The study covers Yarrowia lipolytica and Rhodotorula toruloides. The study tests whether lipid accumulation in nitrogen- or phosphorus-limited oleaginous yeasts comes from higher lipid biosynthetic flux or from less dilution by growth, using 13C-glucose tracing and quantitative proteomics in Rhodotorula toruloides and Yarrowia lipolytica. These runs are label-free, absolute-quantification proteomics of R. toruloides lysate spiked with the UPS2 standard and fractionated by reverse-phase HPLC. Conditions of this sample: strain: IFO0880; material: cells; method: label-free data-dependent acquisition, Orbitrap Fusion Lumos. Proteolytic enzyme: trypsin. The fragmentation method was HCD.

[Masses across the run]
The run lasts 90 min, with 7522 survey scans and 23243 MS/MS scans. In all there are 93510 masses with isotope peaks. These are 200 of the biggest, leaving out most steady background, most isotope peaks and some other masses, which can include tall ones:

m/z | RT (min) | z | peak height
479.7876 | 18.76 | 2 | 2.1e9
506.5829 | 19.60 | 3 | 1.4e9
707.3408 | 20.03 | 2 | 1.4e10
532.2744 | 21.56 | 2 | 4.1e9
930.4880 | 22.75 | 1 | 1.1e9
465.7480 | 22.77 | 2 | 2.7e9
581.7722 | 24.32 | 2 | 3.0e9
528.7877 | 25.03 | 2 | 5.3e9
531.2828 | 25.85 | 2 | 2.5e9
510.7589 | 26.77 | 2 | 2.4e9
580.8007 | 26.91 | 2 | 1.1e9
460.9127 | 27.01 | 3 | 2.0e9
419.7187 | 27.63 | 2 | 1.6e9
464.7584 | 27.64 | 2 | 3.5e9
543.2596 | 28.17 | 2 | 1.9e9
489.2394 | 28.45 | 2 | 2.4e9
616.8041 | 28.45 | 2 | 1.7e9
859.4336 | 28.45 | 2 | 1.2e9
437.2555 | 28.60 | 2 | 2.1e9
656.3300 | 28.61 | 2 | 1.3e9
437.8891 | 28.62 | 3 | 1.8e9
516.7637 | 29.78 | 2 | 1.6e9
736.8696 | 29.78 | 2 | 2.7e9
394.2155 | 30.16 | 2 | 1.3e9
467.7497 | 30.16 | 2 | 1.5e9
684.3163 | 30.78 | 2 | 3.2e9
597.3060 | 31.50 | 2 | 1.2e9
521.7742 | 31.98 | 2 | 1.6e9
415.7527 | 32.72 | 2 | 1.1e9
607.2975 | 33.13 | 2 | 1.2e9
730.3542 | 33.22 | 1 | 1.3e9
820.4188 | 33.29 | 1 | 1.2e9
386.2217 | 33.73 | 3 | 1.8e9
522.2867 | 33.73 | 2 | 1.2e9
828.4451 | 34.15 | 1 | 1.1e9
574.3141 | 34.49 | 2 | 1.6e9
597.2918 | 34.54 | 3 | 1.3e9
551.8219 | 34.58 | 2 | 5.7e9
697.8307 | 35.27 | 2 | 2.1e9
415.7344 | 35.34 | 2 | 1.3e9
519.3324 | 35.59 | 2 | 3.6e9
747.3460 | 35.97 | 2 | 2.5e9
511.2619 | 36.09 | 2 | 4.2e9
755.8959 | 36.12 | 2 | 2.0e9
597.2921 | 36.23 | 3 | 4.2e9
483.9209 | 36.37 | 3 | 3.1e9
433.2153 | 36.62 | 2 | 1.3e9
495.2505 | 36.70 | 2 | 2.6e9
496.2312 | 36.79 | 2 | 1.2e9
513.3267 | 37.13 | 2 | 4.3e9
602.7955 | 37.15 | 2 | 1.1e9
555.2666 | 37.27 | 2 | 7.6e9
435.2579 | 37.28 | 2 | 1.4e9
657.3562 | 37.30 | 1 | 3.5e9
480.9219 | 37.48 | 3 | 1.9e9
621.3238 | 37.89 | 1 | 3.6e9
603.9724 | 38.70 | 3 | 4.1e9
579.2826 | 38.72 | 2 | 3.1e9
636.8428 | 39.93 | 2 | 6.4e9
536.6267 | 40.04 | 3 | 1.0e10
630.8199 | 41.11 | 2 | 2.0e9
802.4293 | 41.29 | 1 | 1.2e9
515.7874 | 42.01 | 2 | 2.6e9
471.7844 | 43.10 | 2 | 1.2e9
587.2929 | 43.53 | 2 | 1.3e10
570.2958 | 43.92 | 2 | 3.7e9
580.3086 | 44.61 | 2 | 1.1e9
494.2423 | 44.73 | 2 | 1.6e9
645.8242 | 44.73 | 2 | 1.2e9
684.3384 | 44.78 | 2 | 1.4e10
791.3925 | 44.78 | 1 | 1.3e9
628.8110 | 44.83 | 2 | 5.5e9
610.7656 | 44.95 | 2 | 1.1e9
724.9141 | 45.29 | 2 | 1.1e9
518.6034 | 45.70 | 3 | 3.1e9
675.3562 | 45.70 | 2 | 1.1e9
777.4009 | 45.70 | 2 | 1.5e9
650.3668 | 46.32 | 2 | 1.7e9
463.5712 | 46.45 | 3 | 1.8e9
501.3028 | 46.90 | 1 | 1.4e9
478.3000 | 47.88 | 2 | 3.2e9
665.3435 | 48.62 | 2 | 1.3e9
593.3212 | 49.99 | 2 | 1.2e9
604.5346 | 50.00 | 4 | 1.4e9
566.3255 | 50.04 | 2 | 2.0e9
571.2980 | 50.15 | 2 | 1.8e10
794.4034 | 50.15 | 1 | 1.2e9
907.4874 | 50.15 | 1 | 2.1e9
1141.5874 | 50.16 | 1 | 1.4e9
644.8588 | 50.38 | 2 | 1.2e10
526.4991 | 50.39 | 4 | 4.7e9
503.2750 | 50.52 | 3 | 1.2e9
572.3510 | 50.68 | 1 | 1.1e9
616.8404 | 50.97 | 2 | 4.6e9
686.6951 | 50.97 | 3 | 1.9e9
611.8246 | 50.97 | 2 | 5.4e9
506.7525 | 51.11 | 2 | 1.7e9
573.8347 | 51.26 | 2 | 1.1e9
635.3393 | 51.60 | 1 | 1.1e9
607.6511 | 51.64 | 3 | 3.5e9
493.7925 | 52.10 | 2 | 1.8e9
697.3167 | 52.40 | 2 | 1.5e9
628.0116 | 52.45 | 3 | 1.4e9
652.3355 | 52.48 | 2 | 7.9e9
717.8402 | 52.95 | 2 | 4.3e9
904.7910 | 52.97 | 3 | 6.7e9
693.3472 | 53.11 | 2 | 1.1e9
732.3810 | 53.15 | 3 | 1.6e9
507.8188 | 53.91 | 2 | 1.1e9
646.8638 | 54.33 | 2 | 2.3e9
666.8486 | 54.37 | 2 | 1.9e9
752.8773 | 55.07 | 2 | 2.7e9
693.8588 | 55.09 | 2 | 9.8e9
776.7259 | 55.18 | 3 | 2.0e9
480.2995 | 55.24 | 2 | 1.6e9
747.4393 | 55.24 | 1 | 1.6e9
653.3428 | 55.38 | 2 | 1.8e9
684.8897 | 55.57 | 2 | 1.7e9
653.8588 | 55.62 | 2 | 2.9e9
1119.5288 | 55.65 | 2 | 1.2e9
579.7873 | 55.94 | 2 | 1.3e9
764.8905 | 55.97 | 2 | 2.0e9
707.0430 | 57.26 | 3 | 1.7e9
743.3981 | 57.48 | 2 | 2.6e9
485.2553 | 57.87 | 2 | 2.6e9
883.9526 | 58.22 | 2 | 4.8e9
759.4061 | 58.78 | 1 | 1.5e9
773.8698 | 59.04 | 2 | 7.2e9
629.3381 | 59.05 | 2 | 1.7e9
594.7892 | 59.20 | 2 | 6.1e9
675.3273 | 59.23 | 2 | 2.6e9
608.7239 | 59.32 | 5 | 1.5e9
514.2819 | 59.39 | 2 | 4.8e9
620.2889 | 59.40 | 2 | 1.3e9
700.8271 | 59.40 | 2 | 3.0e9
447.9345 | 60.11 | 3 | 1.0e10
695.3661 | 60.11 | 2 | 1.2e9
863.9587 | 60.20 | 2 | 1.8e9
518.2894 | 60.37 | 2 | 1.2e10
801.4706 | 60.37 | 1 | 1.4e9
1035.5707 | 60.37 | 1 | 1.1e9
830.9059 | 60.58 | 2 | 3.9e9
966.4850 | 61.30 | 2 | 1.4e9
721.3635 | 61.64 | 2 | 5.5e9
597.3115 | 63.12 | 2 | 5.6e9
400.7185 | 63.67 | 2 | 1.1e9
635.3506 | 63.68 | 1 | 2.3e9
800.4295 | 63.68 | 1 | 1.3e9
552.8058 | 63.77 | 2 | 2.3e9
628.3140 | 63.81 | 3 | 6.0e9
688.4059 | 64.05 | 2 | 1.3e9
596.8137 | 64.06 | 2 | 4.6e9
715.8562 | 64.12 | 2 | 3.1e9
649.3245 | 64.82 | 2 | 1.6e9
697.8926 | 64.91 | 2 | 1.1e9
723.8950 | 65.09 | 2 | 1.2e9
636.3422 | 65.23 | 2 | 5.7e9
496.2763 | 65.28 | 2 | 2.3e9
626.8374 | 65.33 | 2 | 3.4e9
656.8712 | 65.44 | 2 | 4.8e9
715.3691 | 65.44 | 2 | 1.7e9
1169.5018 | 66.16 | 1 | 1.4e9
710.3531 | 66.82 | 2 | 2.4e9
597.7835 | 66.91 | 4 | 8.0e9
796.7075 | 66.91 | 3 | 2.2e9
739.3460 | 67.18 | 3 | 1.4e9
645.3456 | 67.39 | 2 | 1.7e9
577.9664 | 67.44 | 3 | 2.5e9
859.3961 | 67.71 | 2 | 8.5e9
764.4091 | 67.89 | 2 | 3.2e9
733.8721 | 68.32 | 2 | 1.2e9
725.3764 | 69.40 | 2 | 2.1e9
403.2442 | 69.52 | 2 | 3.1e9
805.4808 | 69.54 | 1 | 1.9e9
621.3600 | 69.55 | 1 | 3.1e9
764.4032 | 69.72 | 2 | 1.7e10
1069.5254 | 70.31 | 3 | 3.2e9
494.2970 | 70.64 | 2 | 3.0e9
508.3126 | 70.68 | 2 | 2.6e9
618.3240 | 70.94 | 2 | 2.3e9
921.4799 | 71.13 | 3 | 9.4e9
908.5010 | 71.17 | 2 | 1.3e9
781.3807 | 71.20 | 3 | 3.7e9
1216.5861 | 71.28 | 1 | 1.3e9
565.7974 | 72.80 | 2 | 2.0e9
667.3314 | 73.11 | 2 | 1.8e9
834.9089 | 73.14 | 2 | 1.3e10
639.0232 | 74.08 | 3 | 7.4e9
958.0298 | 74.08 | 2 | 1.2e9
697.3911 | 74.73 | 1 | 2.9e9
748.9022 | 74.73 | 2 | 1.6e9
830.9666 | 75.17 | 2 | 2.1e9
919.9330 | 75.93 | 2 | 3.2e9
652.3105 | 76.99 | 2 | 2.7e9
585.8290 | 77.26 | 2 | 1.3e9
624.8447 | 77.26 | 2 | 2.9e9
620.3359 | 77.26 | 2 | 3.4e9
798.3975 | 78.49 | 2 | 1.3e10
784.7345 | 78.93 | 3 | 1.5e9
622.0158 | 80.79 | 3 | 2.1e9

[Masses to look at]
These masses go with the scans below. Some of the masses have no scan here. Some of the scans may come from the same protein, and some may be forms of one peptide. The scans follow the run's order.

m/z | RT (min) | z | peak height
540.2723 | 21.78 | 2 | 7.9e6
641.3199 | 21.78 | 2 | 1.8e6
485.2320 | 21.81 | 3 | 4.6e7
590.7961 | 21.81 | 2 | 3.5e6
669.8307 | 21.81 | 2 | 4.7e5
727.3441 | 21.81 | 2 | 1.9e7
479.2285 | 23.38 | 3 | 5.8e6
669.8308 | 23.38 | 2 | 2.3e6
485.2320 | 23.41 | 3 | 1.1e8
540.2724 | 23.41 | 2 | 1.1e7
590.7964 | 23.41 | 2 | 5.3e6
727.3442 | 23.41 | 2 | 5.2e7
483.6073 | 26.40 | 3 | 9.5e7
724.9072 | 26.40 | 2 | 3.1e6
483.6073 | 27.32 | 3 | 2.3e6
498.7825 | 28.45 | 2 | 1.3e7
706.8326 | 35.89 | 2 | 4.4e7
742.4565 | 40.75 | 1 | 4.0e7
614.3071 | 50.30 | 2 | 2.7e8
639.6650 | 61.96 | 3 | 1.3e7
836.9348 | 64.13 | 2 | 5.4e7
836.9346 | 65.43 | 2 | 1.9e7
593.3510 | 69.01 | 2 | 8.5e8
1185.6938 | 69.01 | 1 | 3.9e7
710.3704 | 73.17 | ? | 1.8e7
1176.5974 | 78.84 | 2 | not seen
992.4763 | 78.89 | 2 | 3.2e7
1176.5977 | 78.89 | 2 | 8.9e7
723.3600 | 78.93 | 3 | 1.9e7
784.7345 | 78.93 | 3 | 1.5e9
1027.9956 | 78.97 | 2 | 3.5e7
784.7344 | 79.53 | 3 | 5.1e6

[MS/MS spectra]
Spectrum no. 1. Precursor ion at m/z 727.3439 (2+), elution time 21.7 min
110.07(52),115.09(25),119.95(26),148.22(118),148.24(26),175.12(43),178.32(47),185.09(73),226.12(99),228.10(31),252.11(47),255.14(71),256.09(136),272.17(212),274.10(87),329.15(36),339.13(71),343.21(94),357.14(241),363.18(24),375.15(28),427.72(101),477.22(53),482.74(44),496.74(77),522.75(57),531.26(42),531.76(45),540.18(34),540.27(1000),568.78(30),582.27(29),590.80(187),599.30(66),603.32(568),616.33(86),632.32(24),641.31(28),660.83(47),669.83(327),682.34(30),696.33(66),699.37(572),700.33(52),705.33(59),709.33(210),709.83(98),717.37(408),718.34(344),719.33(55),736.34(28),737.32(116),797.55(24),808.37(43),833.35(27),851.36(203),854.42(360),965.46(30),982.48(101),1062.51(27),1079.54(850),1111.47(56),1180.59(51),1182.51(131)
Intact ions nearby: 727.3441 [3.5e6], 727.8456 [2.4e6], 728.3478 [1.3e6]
ID: N[+0.9840]GTTPQHNPYAPR (0.99)
Source protein: homocitrate synthase (AAT19DRAFT_14856, A0A2T0A909)
What each peak is:
540.27	y9++
1079.54	y9
603.32	y5
717.37	y6
854.42	y7
718.34	prec-H2O++
669.83	y12++
357.14	b4-H2O
272.17	y2
851.36	b8
590.80	y10++
256.09	b3-H2O
1182.51	b11
737.32	b7
427.72	y7++
982.48	y8
226.12	internal PQ
343.21	y3
274.10	b3
255.14	y2-NH3
1111.47	b10
477.22	internal PQHN
110.07	immonium H
700.33	y6-NH3
1180.59	y10
252.11	internal HN
660.83	y12-H2O++
531.76	y9-NH3++
175.12	y1
965.46	y8-NH3
375.15	b4
1062.51	y9-NH3
833.35	b8-H2O
363.18	internal PQH
632.32	y11-H2O++

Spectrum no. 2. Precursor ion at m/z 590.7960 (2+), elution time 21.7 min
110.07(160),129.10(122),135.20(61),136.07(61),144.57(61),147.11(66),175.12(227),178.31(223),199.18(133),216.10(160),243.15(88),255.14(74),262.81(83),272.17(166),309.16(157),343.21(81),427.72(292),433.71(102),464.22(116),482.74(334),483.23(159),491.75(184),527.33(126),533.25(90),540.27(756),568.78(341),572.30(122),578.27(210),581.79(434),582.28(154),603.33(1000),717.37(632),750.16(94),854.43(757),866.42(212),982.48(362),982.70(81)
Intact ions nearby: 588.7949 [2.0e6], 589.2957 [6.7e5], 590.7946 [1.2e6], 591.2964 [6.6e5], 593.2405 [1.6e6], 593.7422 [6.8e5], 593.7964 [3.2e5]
Against scan 1, this peptide measures about 273.10 Da lighter. The two peak together, so the shorter may have broken off the longer in the ion source. Shared peaks include scan 1's y2, y3, y5, y6, y7, y7++, y8 and y9++. Shifted by that mass: scan 1's b7 to 464.22 (b4 here), b8 to 578.27 (b5 here).
ID: TPQHNPYAPR (0.99)
Source protein: homocitrate synthase (AAT19DRAFT_14856, A0A2T0A909)
What each peak is:
603.33	y5
854.43	y7
540.27	y9++
717.37	y6
581.79	prec-H2O++
982.48	y8
427.72	y7++
175.12	y1
578.27	b5
491.75	y8++
272.17	y2
110.07	immonium H
483.23	y8-NH3++
309.16	b3-H2O
582.28	prec-NH3++
464.22	b4
343.21	y3
255.14	y2-NH3
136.07	immonium Y

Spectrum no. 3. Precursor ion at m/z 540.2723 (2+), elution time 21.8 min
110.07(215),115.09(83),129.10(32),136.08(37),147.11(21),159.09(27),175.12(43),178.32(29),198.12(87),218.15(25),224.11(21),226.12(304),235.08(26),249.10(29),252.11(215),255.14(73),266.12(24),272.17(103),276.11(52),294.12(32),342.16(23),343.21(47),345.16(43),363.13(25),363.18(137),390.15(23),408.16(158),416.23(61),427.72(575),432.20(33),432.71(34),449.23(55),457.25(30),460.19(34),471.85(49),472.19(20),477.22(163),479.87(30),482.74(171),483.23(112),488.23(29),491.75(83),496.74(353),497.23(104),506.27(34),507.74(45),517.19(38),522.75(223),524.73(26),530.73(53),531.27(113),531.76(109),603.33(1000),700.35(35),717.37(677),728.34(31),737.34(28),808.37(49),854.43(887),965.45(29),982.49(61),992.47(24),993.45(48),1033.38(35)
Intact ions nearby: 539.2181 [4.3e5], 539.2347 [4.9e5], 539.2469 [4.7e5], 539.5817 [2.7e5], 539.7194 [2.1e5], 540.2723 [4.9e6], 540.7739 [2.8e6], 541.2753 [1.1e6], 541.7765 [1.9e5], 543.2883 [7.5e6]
Relative to scan 2, this peptide measures about 101.05 Da lighter. The two peak together, so the shorter may have broken off the longer in the ion source. The peaks in common include that scan's y2, y3, y5, y6, y7, y7++, y8 and y8++. Shifted by that mass: that scan's b4 to 363.18 (b3 here), b5 to 477.22 (b4 here).
ID: PQHNPYAPR (0.99)
Source protein: homocitrate synthase (AAT19DRAFT_14856, A0A2T0A909)
What each peak is:
603.33	y5
854.43	y7
717.37	y6
427.72	y7++
226.12	b2
110.07	immonium H
252.11	internal HN
477.22	b4
363.18	b3
531.27	prec-H2O++
483.23	y8-NH3++
531.76	prec-NH3++
272.17	y2
198.12	a2
491.75	y8++
255.14	y2-NH3
982.49	y8
449.23	a4
808.37	b7
343.21	y3
175.12	y1
136.08	immonium Y
700.35	y6-NH3
506.27	y4
965.45	y8-NH3
737.34	b6
266.12	internal QH
224.11	internal HN-CO

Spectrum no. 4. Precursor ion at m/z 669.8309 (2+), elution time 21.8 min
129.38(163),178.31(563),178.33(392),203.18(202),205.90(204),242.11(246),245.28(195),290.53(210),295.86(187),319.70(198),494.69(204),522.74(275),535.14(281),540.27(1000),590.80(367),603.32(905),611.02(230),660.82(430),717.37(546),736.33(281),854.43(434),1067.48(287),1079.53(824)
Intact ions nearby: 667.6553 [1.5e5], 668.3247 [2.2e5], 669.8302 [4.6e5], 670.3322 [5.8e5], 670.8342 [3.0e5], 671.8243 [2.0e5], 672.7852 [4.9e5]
Against scan 2, this peptide measures about 158.07 Da heavier. The two peak together, so the shorter may have broken off the longer in the ion source. Shared peaks include that scan's y5, y6, y7 and y9++. Shifted by that mass: scan 2's b5 to 736.33 (b7 here).
ID: GTTPQHNPYAPR (0.99)
Source protein: homocitrate synthase (AAT19DRAFT_14856, A0A2T0A909)
What each peak is:
540.27	y9++
603.32	y5
1079.53	y9
717.37	y6
854.43	y7
660.82	prec-H2O++
590.80	y10++
1067.48	b10
736.33	b7
242.11	b3-H2O

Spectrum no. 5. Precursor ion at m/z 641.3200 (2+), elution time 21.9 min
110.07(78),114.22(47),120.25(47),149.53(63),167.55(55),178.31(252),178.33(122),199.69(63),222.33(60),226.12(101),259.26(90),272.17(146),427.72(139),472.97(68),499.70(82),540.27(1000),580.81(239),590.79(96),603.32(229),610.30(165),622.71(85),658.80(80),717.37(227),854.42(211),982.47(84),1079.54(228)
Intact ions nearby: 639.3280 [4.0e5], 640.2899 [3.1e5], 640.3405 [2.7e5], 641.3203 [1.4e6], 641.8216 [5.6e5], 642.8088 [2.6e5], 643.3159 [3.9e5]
Against scan 4, the neutral mass is about 57.02 Da lighter. The two peak together, so the shorter may have broken off the longer in the ion source. Shared peaks include that scan's y5, y6, y7, y9, y9++ and y10++.
ID: TTPQHNPYAPR (0.99)
Source protein: homocitrate synthase (AAT19DRAFT_14856, A0A2T0A909)
What each peak is:
540.27	y9++
603.32	y5
1079.54	y9
717.37	y6
854.42	y7
272.17	y2
427.72	y7++
226.12	internal PQ
590.79	y10++
982.47	y8
110.07	immonium H

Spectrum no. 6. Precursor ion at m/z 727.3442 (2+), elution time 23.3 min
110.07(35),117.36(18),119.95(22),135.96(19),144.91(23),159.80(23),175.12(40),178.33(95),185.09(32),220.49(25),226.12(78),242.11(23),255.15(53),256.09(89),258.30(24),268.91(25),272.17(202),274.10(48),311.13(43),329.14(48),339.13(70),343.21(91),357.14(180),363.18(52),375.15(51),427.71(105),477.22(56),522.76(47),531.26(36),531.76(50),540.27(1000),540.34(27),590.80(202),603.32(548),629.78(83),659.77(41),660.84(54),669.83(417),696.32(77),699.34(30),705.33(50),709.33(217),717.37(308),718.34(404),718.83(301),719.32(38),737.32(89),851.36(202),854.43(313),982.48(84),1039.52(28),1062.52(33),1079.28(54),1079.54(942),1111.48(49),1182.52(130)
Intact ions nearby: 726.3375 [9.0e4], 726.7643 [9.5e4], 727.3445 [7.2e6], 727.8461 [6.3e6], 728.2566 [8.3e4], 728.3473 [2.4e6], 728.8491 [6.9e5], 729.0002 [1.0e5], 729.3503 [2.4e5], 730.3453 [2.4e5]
Same precursor as scan 1, but 2 min later. The peaks in common include scan 1's y6, y7, y7++, y8, y9, y9++, y10++ and y12++.
ID: N[+0.9840]GTTPQHNPYAPR (0.99)
Source protein: homocitrate synthase (AAT19DRAFT_14856, A0A2T0A909)
What each peak is:
540.27	y9++
1079.54	y9
603.32	y5
669.83	y12++
718.34	prec-H2O++
854.43	y7
717.37	y6
718.83	prec-NH3++
709.33	a7
272.17	y2
851.36	b8
590.80	y10++
357.14	b4-H2O
1182.52	b11
427.71	y7++
343.21	y3
256.09	b3-H2O
737.32	b7
982.48	y8
226.12	internal PQ
477.22	internal PQHN
255.15	y2-NH3
363.18	internal PQH
375.15	b4
531.76	y9-NH3++
1111.48	b10
274.10	b3
175.12	y1
719.32	b7-H2O
110.07	immonium H
1062.52	y9-NH3

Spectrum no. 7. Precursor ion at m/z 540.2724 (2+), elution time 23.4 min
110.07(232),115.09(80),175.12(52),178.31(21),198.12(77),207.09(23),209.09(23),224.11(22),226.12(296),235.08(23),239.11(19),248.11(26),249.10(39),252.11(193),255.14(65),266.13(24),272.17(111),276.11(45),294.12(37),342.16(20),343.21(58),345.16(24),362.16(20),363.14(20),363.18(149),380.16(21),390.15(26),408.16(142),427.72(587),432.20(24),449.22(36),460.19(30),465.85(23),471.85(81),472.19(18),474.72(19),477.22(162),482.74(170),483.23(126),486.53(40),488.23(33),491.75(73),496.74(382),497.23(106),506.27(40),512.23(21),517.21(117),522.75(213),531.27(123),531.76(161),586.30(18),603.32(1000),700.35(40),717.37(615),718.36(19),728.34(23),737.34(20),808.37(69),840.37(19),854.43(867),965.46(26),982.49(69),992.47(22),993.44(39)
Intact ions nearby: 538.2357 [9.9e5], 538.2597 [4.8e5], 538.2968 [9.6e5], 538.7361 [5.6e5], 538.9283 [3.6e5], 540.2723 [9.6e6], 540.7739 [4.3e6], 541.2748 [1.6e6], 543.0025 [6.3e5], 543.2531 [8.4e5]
Same precursor as scan 3, but 2 min later. The peaks in common include scan 3's y3, y4, y5, y6, y7, y7++, y8 and y8++.
ID: PQHNPYAPR (0.99)
Source protein: homocitrate synthase (AAT19DRAFT_14856, A0A2T0A909)
What each peak is:
603.32	y5
854.43	y7
717.37	y6
427.72	y7++
226.12	b2
110.07	immonium H
252.11	internal HN
477.22	b4
531.76	prec-NH3++
363.18	b3
483.23	y8-NH3++
531.27	prec-H2O++
272.17	y2
198.12	a2
491.75	y8++
982.49	y8
808.37	b7
255.14	y2-NH3
343.21	y3
175.12	y1
506.27	y4
700.35	y6-NH3
449.22	a4
460.19	b4-NH3
965.46	y8-NH3
266.13	internal QH
345.16	b3-H2O
209.09	b2-NH3
224.11	internal HN-CO
512.23	internal HNPY
737.34	b6
239.11	b4++
586.30	y5-NH3

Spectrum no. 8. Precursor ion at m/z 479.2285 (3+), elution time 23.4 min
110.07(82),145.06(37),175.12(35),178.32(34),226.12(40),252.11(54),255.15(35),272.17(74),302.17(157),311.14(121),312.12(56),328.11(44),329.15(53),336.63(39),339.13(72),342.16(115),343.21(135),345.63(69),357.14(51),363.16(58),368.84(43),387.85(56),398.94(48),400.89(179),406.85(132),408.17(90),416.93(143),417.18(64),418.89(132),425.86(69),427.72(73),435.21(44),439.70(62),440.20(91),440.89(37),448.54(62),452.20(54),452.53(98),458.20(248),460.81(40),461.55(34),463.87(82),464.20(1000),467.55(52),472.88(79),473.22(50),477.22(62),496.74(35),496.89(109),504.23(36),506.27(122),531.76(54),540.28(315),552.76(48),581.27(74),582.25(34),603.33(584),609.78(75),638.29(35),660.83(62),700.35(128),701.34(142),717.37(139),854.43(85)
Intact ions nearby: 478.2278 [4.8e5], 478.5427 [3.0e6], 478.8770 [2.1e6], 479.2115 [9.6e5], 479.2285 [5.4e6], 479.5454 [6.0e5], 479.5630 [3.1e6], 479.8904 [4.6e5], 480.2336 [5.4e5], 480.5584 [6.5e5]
Against scan 1, the neutral mass is about 18.01 Da lighter. Recurring here: that scan's y1, y2, y3, y5, y6, y7, y7++ and y9++. Shifted by that mass: that scan's b4 to 357.14.
ID: N[-17.0265]GTTPQHNPYAPR (0.70)
Source protein: homocitrate synthase (AAT19DRAFT_14856, A0A2T0A909), if the peptide is right
What each peak is:
603.33	y5
540.28	y9++
302.17	y5++
717.37	y6
343.21	y3
700.35	y6-NH3
506.27	y4
408.17	b8-H2O++
854.43	y7
110.07	immonium H
272.17	y2
427.72	y7++
339.13	b4-H2O
417.18	b8++
660.83	y12-H2O++
477.22	internal PQHN
531.76	y9-NH3++
329.15	a4
357.14	b4
473.22	prec-H2O+++
255.15	y2-NH3
175.12	y1
582.25	b6

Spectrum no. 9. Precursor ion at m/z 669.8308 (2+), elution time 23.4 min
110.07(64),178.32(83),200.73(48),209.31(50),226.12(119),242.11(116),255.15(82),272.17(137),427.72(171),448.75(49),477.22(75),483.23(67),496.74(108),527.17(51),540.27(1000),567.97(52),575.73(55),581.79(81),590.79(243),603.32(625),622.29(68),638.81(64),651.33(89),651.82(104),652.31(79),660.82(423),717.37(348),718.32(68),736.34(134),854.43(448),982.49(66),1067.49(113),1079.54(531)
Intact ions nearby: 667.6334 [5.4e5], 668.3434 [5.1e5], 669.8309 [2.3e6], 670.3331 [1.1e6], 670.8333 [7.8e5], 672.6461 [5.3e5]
Same precursor as scan 4, but 2 min later. Shared peaks include that scan's b7, b10, y5, y6, y7, y9, y9++ and y10++.
ID: GTTPQHNPYAPR (0.99)
Source protein: homocitrate synthase (AAT19DRAFT_14856, A0A2T0A909)
What each peak is:
540.27	y9++
603.32	y5
1079.54	y9
854.43	y7
660.82	prec-H2O++
717.37	y6
590.79	y10++
427.72	y7++
272.17	y2
736.34	b7
226.12	internal PQ
242.11	b3-H2O
1067.49	b10
255.15	y2-NH3
581.79	y10-H2O++
477.22	internal PQHN
622.29	b6
718.32	b7-H2O
483.23	y8-NH3++
982.49	y8
110.07	immonium H

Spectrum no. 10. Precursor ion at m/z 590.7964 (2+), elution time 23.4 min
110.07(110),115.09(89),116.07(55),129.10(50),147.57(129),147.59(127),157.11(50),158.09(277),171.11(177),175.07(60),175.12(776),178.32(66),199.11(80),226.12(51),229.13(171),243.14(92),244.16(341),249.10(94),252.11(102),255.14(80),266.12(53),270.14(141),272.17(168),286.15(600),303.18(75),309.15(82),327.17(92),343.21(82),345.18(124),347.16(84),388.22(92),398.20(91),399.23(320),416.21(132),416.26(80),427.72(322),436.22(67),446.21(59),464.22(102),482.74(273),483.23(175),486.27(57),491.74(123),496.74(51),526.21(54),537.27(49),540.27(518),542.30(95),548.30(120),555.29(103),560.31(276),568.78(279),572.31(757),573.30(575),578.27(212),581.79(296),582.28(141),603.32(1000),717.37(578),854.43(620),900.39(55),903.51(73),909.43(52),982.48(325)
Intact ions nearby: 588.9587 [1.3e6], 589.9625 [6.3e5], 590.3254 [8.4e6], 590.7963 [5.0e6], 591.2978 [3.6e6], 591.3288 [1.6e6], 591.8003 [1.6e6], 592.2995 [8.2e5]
Same precursor as scan 2, but 2 min later. Shared peaks include scan 2's y3, y5, y6, y7, y7++, y8, y8++ and y9++.
ID: TPQHNPYAPR (0.99)
Source protein: homocitrate synthase (AAT19DRAFT_14856, A0A2T0A909)
What each peak is:
603.32	y5
175.12	y1
854.43	y7
717.37	y6
540.27	y9++
982.48	y8
427.72	y7++
581.79	prec-H2O++
158.09	y1-NH3
578.27	b5
171.11	a2
483.23	y8-NH3++
272.17	y2
582.28	prec-NH3++
491.74	y8++
110.07	immonium H
252.11	internal HN
464.22	b4
327.17	b3
309.15	b3-H2O
343.21	y3
255.14	y2-NH3
199.11	b2
446.21	b4-H2O
266.12	internal QH
909.43	b8
226.12	internal PQ
157.11	y1-H2O

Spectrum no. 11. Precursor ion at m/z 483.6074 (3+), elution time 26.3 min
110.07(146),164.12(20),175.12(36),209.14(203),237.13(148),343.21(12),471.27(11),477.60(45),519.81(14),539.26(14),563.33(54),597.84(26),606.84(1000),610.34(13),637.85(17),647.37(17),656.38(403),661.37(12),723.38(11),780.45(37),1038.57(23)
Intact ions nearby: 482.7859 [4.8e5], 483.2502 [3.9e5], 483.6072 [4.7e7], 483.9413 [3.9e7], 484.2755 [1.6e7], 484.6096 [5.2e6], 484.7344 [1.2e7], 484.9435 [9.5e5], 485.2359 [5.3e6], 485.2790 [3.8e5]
ID: HVSSGALGLRQPAR (0.99)
Source protein: homocitrate synthase (AAT19DRAFT_14856, A0A2T0A909)
What each peak is:
606.84	y12++
656.38	y13++
209.14	a2
237.13	b2
110.07	immonium H
563.33	y11++
477.60	prec-H2O+++
780.45	y7-NH3
175.12	y1
597.84	y12-H2O++
637.85	b13++
647.37	y13-H2O++
519.81	y10++
539.26	b6
610.34	y5-NH3
343.21	y3
471.27	y4

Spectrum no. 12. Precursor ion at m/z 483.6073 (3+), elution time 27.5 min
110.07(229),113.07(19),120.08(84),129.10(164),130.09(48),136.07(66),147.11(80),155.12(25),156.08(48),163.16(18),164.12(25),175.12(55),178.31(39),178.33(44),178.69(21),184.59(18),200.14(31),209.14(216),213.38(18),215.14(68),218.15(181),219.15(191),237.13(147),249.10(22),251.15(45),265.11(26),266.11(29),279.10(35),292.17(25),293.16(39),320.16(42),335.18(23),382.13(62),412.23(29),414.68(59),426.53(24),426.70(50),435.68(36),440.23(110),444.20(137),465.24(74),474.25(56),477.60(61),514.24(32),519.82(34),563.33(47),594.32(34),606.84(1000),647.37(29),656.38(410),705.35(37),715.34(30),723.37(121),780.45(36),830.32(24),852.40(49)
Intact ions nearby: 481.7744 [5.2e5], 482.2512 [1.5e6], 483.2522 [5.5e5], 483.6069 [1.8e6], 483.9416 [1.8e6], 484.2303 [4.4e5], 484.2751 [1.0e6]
The same precursor as scan 11. Shared peaks include that scan's b2, y1, y10++, y11++, y12++ and y13++.
ID: HVSSGALGLRQPAR (0.90)
Source protein: homocitrate synthase (AAT19DRAFT_14856, A0A2T0A909)
What each peak is:
606.84	y12++
656.38	y13++
110.07	immonium H
209.14	a2
237.13	b2
477.60	prec-H2O+++
175.12	y1
563.33	y11++
780.45	y7-NH3
519.82	y10++
647.37	y13-H2O++

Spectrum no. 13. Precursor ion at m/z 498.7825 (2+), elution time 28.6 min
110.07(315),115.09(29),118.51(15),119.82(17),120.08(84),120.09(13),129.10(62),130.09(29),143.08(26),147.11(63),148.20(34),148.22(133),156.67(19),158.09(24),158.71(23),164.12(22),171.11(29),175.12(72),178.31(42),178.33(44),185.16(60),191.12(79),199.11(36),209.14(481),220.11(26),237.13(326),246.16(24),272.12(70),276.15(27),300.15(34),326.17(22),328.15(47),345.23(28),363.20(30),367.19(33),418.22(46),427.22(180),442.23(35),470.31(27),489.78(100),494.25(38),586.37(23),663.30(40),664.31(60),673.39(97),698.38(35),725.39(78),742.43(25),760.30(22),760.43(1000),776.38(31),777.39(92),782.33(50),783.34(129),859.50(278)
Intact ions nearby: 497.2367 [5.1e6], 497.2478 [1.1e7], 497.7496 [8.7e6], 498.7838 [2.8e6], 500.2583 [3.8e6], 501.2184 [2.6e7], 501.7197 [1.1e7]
ID: HVSSGALGLR (0.99)
Source protein: homocitrate synthase (AAT19DRAFT_14856, A0A2T0A909)
What each peak is:
760.43	y8
209.14	a2
237.13	b2
110.07	immonium H
859.50	y9
489.78	prec-H2O++
673.39	y7
175.12	y1
171.11	internal LG
345.23	y3
742.43	y8-H2O
158.09	y1-NH3
586.37	y6

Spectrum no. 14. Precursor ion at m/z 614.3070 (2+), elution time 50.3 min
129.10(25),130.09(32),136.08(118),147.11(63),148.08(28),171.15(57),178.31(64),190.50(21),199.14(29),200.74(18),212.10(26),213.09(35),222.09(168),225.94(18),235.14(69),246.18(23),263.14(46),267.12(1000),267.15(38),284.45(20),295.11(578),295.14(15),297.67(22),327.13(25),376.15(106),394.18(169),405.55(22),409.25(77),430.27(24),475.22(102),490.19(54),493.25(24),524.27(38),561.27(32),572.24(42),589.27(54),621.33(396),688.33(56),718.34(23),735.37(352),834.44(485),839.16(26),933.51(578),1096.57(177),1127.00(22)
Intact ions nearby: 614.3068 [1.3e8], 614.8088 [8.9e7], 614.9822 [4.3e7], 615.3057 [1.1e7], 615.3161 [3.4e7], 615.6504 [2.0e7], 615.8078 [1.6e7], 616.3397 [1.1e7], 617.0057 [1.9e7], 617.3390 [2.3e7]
ID: MYVVNPDYVK (0.99)
Source protein: homocitrate synthase (AAT19DRAFT_14856, A0A2T0A909)
What each peak is:
267.12	a2
933.51	y8
295.11	b2
834.44	y7
621.33	y5
735.37	y6
1096.57	y9
394.18	b3
136.08	immonium Y
376.15	internal PDY
475.22	internal PDYV
409.25	y3
235.14	internal YV-CO
147.11	y1
171.15	internal VV-CO
490.19	internal NPDY
263.14	internal YV
524.27	y4
213.09	internal PD
130.09	y1-NH3
199.14	internal VV
212.10	internal NP
327.13	internal NPD
129.10	y1-H2O
493.25	b4
718.34	y6-NH3
246.18	y2

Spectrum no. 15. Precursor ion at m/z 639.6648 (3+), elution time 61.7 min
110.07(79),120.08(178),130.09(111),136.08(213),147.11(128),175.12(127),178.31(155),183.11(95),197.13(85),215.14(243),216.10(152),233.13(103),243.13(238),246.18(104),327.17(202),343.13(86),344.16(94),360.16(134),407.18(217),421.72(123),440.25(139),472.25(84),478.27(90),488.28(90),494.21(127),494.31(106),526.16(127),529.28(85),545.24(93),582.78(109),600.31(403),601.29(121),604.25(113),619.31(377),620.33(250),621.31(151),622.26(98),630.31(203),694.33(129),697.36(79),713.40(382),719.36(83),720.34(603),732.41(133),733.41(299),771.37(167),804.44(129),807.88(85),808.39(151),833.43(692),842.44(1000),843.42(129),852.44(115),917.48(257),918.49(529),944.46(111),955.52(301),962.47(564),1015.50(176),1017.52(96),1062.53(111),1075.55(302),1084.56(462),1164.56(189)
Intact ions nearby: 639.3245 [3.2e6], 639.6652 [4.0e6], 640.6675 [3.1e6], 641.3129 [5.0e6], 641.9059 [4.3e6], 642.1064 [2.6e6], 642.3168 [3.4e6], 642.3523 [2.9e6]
ID: SRVEQLELELTDEQ[+0.9840]VK (0.90)
Source protein: homocitrate synthase (AAT19DRAFT_14856, A0A2T0A909)
What each peak is:
842.44	b7
833.43	y7
720.34	y6
962.47	y8
1084.56	b9
600.31	b5
713.40	b6
1075.55	y9
955.52	b8
215.14	internal LT
243.13	internal LE
147.11	y1
421.72	b7++
944.46	y8-H2O
130.09	y1-NH3
246.18	y2
478.27	b8++
197.13	internal LT-H2O
529.28	y9-H2O++
472.25	b4

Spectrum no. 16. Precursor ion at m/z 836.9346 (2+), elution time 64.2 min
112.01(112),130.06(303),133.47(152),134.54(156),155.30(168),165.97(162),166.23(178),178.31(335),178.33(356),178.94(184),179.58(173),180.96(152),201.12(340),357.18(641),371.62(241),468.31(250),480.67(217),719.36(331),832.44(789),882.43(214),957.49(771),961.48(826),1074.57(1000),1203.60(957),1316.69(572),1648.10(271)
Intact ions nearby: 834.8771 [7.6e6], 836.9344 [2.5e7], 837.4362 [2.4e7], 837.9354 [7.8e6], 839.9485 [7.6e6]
ID: VEQLELELTDEQVK (0.90)
Source protein: homocitrate synthase (AAT19DRAFT_14856, A0A2T0A909)
What each peak is:
1074.57	y9
1203.60	y10
961.48	y8
832.44	y7
357.18	b3
1316.69	y11
201.12	a2
719.36	y6

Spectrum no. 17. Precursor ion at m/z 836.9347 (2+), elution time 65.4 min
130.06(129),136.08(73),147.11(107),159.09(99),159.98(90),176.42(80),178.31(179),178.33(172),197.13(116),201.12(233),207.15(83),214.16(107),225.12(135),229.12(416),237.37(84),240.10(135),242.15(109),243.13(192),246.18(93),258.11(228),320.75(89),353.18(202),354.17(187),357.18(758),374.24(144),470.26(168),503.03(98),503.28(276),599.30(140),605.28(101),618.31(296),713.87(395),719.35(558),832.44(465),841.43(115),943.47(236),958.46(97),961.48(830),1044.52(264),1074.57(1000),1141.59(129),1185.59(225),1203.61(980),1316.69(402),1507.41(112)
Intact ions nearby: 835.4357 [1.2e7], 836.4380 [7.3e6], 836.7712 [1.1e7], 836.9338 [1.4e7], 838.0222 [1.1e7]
Same precursor as scan 16. Recurring here: that scan's b3, y6, y7, y8, y9, y10 and y11.
ID: VEQLELELTDEQVK (0.99)
Source protein: homocitrate synthase (AAT19DRAFT_14856, A0A2T0A909)
What each peak is:
1074.57	y9
1203.61	y10
961.48	y8
357.18	b3
719.35	y6
832.44	y7
229.12	b2
1316.69	y11
713.87	y12-H2O++
618.31	y5
503.28	y4
943.47	y8-H2O
201.12	a2
258.11	internal EQ
1185.59	y10-H2O
243.13	internal LE
470.26	b4
374.24	y3
599.30	b5
225.12	internal LE-H2O
240.10	internal EQ-H2O
841.43	b7
242.15	internal QL
214.16	internal QL-CO
147.11	y1
246.18	y2

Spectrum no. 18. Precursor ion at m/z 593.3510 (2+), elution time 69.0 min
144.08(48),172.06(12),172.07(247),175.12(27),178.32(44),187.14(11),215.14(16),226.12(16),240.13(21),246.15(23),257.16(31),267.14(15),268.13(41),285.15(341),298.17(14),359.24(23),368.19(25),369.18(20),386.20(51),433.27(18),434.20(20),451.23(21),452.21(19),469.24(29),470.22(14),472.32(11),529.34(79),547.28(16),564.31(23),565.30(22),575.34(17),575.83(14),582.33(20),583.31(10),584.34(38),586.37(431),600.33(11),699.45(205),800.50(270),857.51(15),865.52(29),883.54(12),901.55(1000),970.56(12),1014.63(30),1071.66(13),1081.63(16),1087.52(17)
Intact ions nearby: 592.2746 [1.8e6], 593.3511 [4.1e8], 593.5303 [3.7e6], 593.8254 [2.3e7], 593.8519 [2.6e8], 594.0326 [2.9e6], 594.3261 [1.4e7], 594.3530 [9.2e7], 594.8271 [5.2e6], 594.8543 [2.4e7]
ID: NGITTLGGLIAR (0.99)
Source protein: homocitrate synthase (AAT19DRAFT_14856, A0A2T0A909)
What each peak is:
901.55	y9
586.37	y6
285.15	b3
800.50	y8
172.07	b2
699.45	y7
529.34	y5
386.20	b4
144.08	a2
268.13	b3-NH3
584.34	prec-H2O++
257.16	a3
1014.63	y10
469.24	b5-H2O
175.12	y1
368.19	b4-H2O
359.24	y3
246.15	y2
582.33	b6-H2O
369.18	b4-NH3
215.14	internal IT
267.14	b3-H2O
470.22	b5-NH3
1071.66	y11
883.54	y9-H2O
600.33	b6
472.32	y4
187.14	internal IT-CO
583.31	b6-NH3

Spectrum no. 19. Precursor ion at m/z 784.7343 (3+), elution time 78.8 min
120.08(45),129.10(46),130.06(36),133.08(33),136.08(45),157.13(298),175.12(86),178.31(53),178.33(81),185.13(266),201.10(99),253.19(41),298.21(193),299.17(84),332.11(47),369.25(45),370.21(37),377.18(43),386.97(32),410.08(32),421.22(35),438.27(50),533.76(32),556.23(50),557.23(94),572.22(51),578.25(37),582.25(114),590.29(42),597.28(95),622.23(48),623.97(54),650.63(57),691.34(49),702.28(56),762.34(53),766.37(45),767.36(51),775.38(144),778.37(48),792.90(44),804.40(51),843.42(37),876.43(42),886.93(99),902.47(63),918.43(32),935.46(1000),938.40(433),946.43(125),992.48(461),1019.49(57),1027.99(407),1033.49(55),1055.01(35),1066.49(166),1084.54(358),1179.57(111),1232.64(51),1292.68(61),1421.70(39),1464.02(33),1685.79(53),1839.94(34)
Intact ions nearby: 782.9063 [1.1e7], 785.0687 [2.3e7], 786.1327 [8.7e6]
ID: AILANPSTYEILKPEDFGMSR (0.99)
Source protein: homocitrate synthase (AAT19DRAFT_14856, A0A2T0A909)
What each peak is:
935.46	y16++
992.48	y17++
938.40	y8
1027.99	y18++
1084.54	y19++
157.13	a2
185.13	b2
298.21	b3
1066.49	y9
1179.57	y10
886.93	y15++
597.28	y5
175.12	y1
299.17	internal LAN
1292.68	y11
1019.49	y18-NH3++
1685.79	y14
136.08	immonium Y
369.25	b4
120.08	immonium F
792.90	y13++
590.29	y10++
1421.70	y12
843.42	y14++
578.25	internal PSTYE
533.76	y9++

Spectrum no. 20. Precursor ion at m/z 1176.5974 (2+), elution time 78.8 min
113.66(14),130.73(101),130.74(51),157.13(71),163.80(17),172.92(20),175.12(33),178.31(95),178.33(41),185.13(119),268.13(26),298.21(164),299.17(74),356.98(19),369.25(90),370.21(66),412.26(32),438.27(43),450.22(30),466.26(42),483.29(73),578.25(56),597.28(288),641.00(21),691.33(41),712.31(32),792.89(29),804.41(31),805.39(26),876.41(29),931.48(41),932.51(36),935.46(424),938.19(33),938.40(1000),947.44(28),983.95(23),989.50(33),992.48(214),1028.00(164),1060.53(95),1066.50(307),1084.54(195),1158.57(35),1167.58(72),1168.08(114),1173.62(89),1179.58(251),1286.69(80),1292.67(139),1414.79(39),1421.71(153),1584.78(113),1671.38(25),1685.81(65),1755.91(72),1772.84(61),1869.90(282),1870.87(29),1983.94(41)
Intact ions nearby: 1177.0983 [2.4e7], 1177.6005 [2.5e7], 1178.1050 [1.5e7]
Same neutral mass as scan 19, at another charge and at about the same time. The peaks in common include that scan's y11, y12, y13++, y14, y16++, y17++, y18++ and y19++.
ID: AILANPSTYEILKPEDFGMSR (0.99)
Source protein: homocitrate synthase (AAT19DRAFT_14856, A0A2T0A909)
What each peak is:
938.40	y8
935.46	y16++
1066.50	y9
597.28	y5
1869.90	y16
1179.58	y10
992.48	y17++
1084.54	y19++
1028.00	y18++
298.21	b3
1421.71	y12
1292.67	y11
185.13	b2
1168.08	prec-NH3++
1584.78	y13
1060.53	b10
369.25	b4
1173.62	b11
1286.69	b12
299.17	internal LAN
483.29	b5
1167.58	prec-H2O++
1755.91	b16
157.13	a2
1685.81	y14
1772.84	y15
578.25	internal PSTYE
466.26	b5-NH3
931.48	b9
691.33	internal PSTYEI
1983.94	y17
1414.79	b13
175.12	y1
412.26	internal ILAN
712.31	y6
450.22	y4
792.89	y13++
983.95	y17-NH3++

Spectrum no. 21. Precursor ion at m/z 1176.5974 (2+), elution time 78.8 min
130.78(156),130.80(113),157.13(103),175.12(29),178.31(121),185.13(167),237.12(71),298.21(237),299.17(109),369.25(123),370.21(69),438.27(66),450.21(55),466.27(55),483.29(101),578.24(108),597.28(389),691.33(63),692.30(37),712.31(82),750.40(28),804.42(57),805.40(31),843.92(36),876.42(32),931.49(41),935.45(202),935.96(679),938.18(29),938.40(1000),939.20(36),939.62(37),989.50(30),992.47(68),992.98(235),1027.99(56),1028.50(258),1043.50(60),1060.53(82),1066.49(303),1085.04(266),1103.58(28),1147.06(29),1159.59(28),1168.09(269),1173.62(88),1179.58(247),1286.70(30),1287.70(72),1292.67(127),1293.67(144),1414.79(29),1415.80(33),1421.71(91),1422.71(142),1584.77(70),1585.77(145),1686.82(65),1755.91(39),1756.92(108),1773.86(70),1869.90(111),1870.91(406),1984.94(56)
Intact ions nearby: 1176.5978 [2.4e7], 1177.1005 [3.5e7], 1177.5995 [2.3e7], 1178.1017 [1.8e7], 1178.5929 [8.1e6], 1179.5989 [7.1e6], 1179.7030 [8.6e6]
The same precursor as scan 20 and at about the same time. Recurring here: scan 20's y10, y11, y12, y13, y16, y16++, y17++ and y18++.
ID: AILANPSTYEILKPEDFGMSR (0.99)
Source protein: homocitrate synthase (AAT19DRAFT_14856, A0A2T0A909)
What each peak is:
938.40	y8
597.28	y5
1066.49	y9
1168.09	prec-NH3++
1179.58	y10
298.21	b3
935.45	y16++
185.13	b2
1293.67	y11 13C
1422.71	y12 13C
1292.67	y11
369.25	b4
1869.90	y16
299.17	internal LAN
578.24	internal PSTYE
157.13	a2
483.29	b5
1421.71	y12
1173.62	b11
712.31	y6
1060.53	b10
1584.77	y13
992.47	y17++
691.33	internal PSTYEI
1043.50	b10-NH3
1027.99	y18++
450.21	y4
466.27	b5-NH3
931.49	b9
1755.91	b16
1415.80	b13 13C
1286.70	b12
1414.79	b13
175.12	y1
750.40	b8-H2O

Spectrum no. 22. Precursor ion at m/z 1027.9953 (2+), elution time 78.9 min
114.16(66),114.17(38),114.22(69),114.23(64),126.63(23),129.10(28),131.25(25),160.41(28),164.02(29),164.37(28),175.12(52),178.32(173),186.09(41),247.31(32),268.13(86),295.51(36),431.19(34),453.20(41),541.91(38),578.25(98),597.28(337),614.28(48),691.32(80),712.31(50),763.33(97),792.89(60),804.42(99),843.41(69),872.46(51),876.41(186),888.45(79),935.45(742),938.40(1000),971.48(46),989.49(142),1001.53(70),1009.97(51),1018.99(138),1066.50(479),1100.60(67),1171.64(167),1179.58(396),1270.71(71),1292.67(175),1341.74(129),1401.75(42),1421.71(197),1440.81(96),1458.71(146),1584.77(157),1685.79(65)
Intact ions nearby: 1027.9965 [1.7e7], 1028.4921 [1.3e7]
Relative to scan 20, the neutral mass is about 297.20 Da lighter. The peaks in common include that scan's y8, y9, y10, y11, y12, y13, y13++ and y16++. Shifted by that mass: that scan's b5 to 186.09 (b2 here), b10 to 763.33 (b7 here), b11 to 876.41 (b8 here), b12 to 989.49 (b9 here), b16 to 1458.71 (b13 here).
ID: ANPSTYEILKPEDFGMSR (0.99)
Source protein: homocitrate synthase (AAT19DRAFT_14856, A0A2T0A909)
What each peak is:
938.40	y8
935.45	y16++
1066.50	y9
1179.58	y10
597.28	y5
1421.71	y12
876.41	b8
1292.67	y11
1584.77	y13
1458.71	b13
989.49	b9
1018.99	prec-H2O++
578.25	internal PSTYE
763.33	b7
691.32	internal PSTYEI
843.41	y14++
792.89	y13++
175.12	y1
712.31	y6
971.48	b9-H2O
453.20	b5-H2O
186.09	b2

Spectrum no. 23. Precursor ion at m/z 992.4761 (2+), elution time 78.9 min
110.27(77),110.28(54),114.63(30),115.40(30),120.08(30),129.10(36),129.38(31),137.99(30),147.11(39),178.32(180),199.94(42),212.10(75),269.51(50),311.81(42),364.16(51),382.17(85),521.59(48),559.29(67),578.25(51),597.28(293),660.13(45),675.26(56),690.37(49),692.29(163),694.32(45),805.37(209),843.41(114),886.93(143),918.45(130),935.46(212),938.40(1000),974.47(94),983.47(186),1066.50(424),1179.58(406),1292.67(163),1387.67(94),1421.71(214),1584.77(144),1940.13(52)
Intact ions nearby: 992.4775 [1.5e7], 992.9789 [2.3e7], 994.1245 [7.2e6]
Against scan 22, the neutral mass is about 71.04 Da lighter. The peaks in common include that scan's y8, y9, y10, y11, y12, y13, y14++ and y16++. Shifted by that mass: that scan's b7 to 692.29 (b6 here), b8 to 805.37 (b7 here), b9 to 918.45 (b8 here), b13 to 1387.67 (b12 here).
ID: NPSTYEILKPEDFGMSR (0.99)
Source protein: homocitrate synthase (AAT19DRAFT_14856, A0A2T0A909)
What each peak is:
938.40	y8
1066.50	y9
1179.58	y10
597.28	y5
1421.71	y12
935.46	y16++
805.37	b7
983.47	prec-H2O++
692.29	b6
1292.67	y11
1584.77	y13
886.93	y15++
918.45	b8
843.41	y14++
1387.67	b12
382.17	b4-H2O
212.10	b2
675.26	b6-NH3
578.25	internal PSTYE
120.08	immonium F

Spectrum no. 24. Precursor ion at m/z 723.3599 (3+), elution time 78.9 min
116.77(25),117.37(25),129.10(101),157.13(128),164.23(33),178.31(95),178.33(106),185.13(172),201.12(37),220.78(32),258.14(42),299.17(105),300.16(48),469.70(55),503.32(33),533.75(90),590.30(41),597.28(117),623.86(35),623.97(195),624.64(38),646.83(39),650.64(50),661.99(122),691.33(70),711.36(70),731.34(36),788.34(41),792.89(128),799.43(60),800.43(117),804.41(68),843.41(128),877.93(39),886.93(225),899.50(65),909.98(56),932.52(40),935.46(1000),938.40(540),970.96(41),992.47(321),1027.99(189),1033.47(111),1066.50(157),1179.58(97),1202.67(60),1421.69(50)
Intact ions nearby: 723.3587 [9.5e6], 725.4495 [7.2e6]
Against scan 22, this peptide measures about 113.08 Da heavier. Shared peaks include scan 22's y5, y8, y9, y10, y12, y13++, y14++ and y16++. Shifted by that mass: scan 22's b2 to 299.17 (b3 here).
ID: LANPSTYEILKPEDFGMSR (0.99)
Source protein: homocitrate synthase (AAT19DRAFT_14856, A0A2T0A909)
What each peak is:
935.46	y16++
938.40	y8
992.47	y17++
886.93	y15++
623.97	y16+++
1027.99	y18++
185.13	b2
1066.50	y9
843.41	y14++
157.13	a2
792.89	y13++
661.99	y17+++
597.28	y5
299.17	b3
1179.58	y10
533.75	y9++
711.36	y12++
691.33	internal PSTYEI
469.70	y8++
1421.69	y12
590.30	y10++
646.83	y11++

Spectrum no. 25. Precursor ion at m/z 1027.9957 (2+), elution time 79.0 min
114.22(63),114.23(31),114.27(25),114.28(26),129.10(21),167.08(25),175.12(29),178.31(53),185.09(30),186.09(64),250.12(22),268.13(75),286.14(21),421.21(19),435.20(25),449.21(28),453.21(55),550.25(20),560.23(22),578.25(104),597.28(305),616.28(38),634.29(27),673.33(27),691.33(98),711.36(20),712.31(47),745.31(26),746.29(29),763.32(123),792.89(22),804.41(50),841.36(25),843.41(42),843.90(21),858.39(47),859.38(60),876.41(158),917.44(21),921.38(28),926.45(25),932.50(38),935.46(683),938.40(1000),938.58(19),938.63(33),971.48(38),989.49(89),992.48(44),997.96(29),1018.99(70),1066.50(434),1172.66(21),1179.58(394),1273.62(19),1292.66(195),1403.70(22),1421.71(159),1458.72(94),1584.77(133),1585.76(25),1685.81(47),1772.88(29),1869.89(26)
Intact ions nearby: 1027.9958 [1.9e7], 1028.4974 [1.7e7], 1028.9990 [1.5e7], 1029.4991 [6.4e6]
The same precursor as scan 22 and at about the same time. The peaks in common include that scan's y9, y10, y11, y12, y13, y13++, y14++ and y16++.
ID: ANPSTYEILKPEDFGMSR (0.99)
Source protein: homocitrate synthase (AAT19DRAFT_14856, A0A2T0A909)
What each peak is:
938.40	y8
935.46	y16++
1066.50	y9
1179.58	y10
597.28	y5
1292.66	y11
1421.71	y12
876.41	b8
1584.77	y13
763.32	b7
578.25	internal PSTYE
691.33	internal PSTYEI
1458.72	b13
989.49	b9
268.13	internal PST-H2O
1018.99	prec-H2O++
186.09	b2
859.38	b8-NH3
453.21	b5-H2O
712.31	y6
1685.81	y14
992.48	y17++
843.41	y14++
616.28	b6-H2O
971.48	b9-H2O
185.09	internal PS
175.12	y1
449.21	internal PSTY
634.29	b6
745.31	b7-H2O
1869.89	y16
926.45	y16-H2O++
841.36	y7
167.08	internal PS-H2O
1403.70	y12-H2O
792.89	y13++
286.14	internal PST
711.36	y12++

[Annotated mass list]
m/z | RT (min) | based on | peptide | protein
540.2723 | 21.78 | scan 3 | PQHNPYAPR | homocitrate synthase (A0A2T0A909)
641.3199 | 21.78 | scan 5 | TTPQHNPYAPR | homocitrate synthase (A0A2T0A909)
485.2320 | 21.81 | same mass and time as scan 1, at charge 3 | N[+0.9840]GTTPQHNPYAPR | homocitrate synthase (A0A2T0A909)
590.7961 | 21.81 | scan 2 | TPQHNPYAPR | homocitrate synthase (A0A2T0A909)
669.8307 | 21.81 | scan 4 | GTTPQHNPYAPR | homocitrate synthase (A0A2T0A909)
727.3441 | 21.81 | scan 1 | N[+0.9840]GTTPQHNPYAPR | homocitrate synthase (A0A2T0A909)
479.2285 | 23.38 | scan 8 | N[-17.0265]GTTPQHNPYAPR (uncertain) | homocitrate synthase (A0A2T0A909), if the peptide is right
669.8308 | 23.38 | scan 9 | GTTPQHNPYAPR | homocitrate synthase (A0A2T0A909)
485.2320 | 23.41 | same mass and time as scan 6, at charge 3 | N[+0.9840]GTTPQHNPYAPR | homocitrate synthase (A0A2T0A909)
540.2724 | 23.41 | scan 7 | PQHNPYAPR | homocitrate synthase (A0A2T0A909)
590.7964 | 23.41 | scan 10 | TPQHNPYAPR | homocitrate synthase (A0A2T0A909)
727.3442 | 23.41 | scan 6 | N[+0.9840]GTTPQHNPYAPR | homocitrate synthase (A0A2T0A909)
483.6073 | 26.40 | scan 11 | HVSSGALGLRQPAR | homocitrate synthase (A0A2T0A909)
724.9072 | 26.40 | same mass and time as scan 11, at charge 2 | HVSSGALGLRQPAR | homocitrate synthase (A0A2T0A909)
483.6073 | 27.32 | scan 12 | HVSSGALGLRQPAR | homocitrate synthase (A0A2T0A909)
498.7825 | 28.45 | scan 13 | HVSSGALGLR | homocitrate synthase (A0A2T0A909)
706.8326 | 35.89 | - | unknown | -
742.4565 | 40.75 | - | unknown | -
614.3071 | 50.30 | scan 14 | MYVVNPDYVK | homocitrate synthase (A0A2T0A909)
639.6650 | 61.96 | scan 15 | SRVEQLELELTDEQ[+0.9840]VK | homocitrate synthase (A0A2T0A909)
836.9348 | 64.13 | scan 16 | VEQLELELTDEQVK | homocitrate synthase (A0A2T0A909)
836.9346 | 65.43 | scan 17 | VEQLELELTDEQVK | homocitrate synthase (A0A2T0A909)
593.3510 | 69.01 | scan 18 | NGITTLGGLIAR | homocitrate synthase (A0A2T0A909)
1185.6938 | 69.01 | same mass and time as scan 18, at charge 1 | NGITTLGGLIAR | homocitrate synthase (A0A2T0A909)
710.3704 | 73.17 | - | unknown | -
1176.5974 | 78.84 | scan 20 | AILANPSTYEILKPEDFGMSR | homocitrate synthase (A0A2T0A909)
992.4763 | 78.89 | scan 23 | NPSTYEILKPEDFGMSR | homocitrate synthase (A0A2T0A909)
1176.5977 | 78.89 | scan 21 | AILANPSTYEILKPEDFGMSR | homocitrate synthase (A0A2T0A909)
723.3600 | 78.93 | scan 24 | LANPSTYEILKPEDFGMSR | homocitrate synthase (A0A2T0A909)
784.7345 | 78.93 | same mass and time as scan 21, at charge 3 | AILANPSTYEILKPEDFGMSR | homocitrate synthase (A0A2T0A909)
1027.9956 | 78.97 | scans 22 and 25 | ANPSTYEILKPEDFGMSR | homocitrate synthase (A0A2T0A909)
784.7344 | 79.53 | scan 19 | AILANPSTYEILKPEDFGMSR | homocitrate synthase (A0A2T0A909)

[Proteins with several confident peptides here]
- Scans 1, 2, 3, 4, 5, 6, 7, 9, 10, 11, 12, 13, 14, 15, 16, 17, 18, 19, 20, 21, 22, 23, 24 and 25: 15 peptides of homocitrate synthase (AAT19DRAFT_14856, A0A2T0A909). These scans cover residues 44-56, 290-311, 356-376, 392-407 and 437-450 of its 479 residues. Scan 8 may belong here too.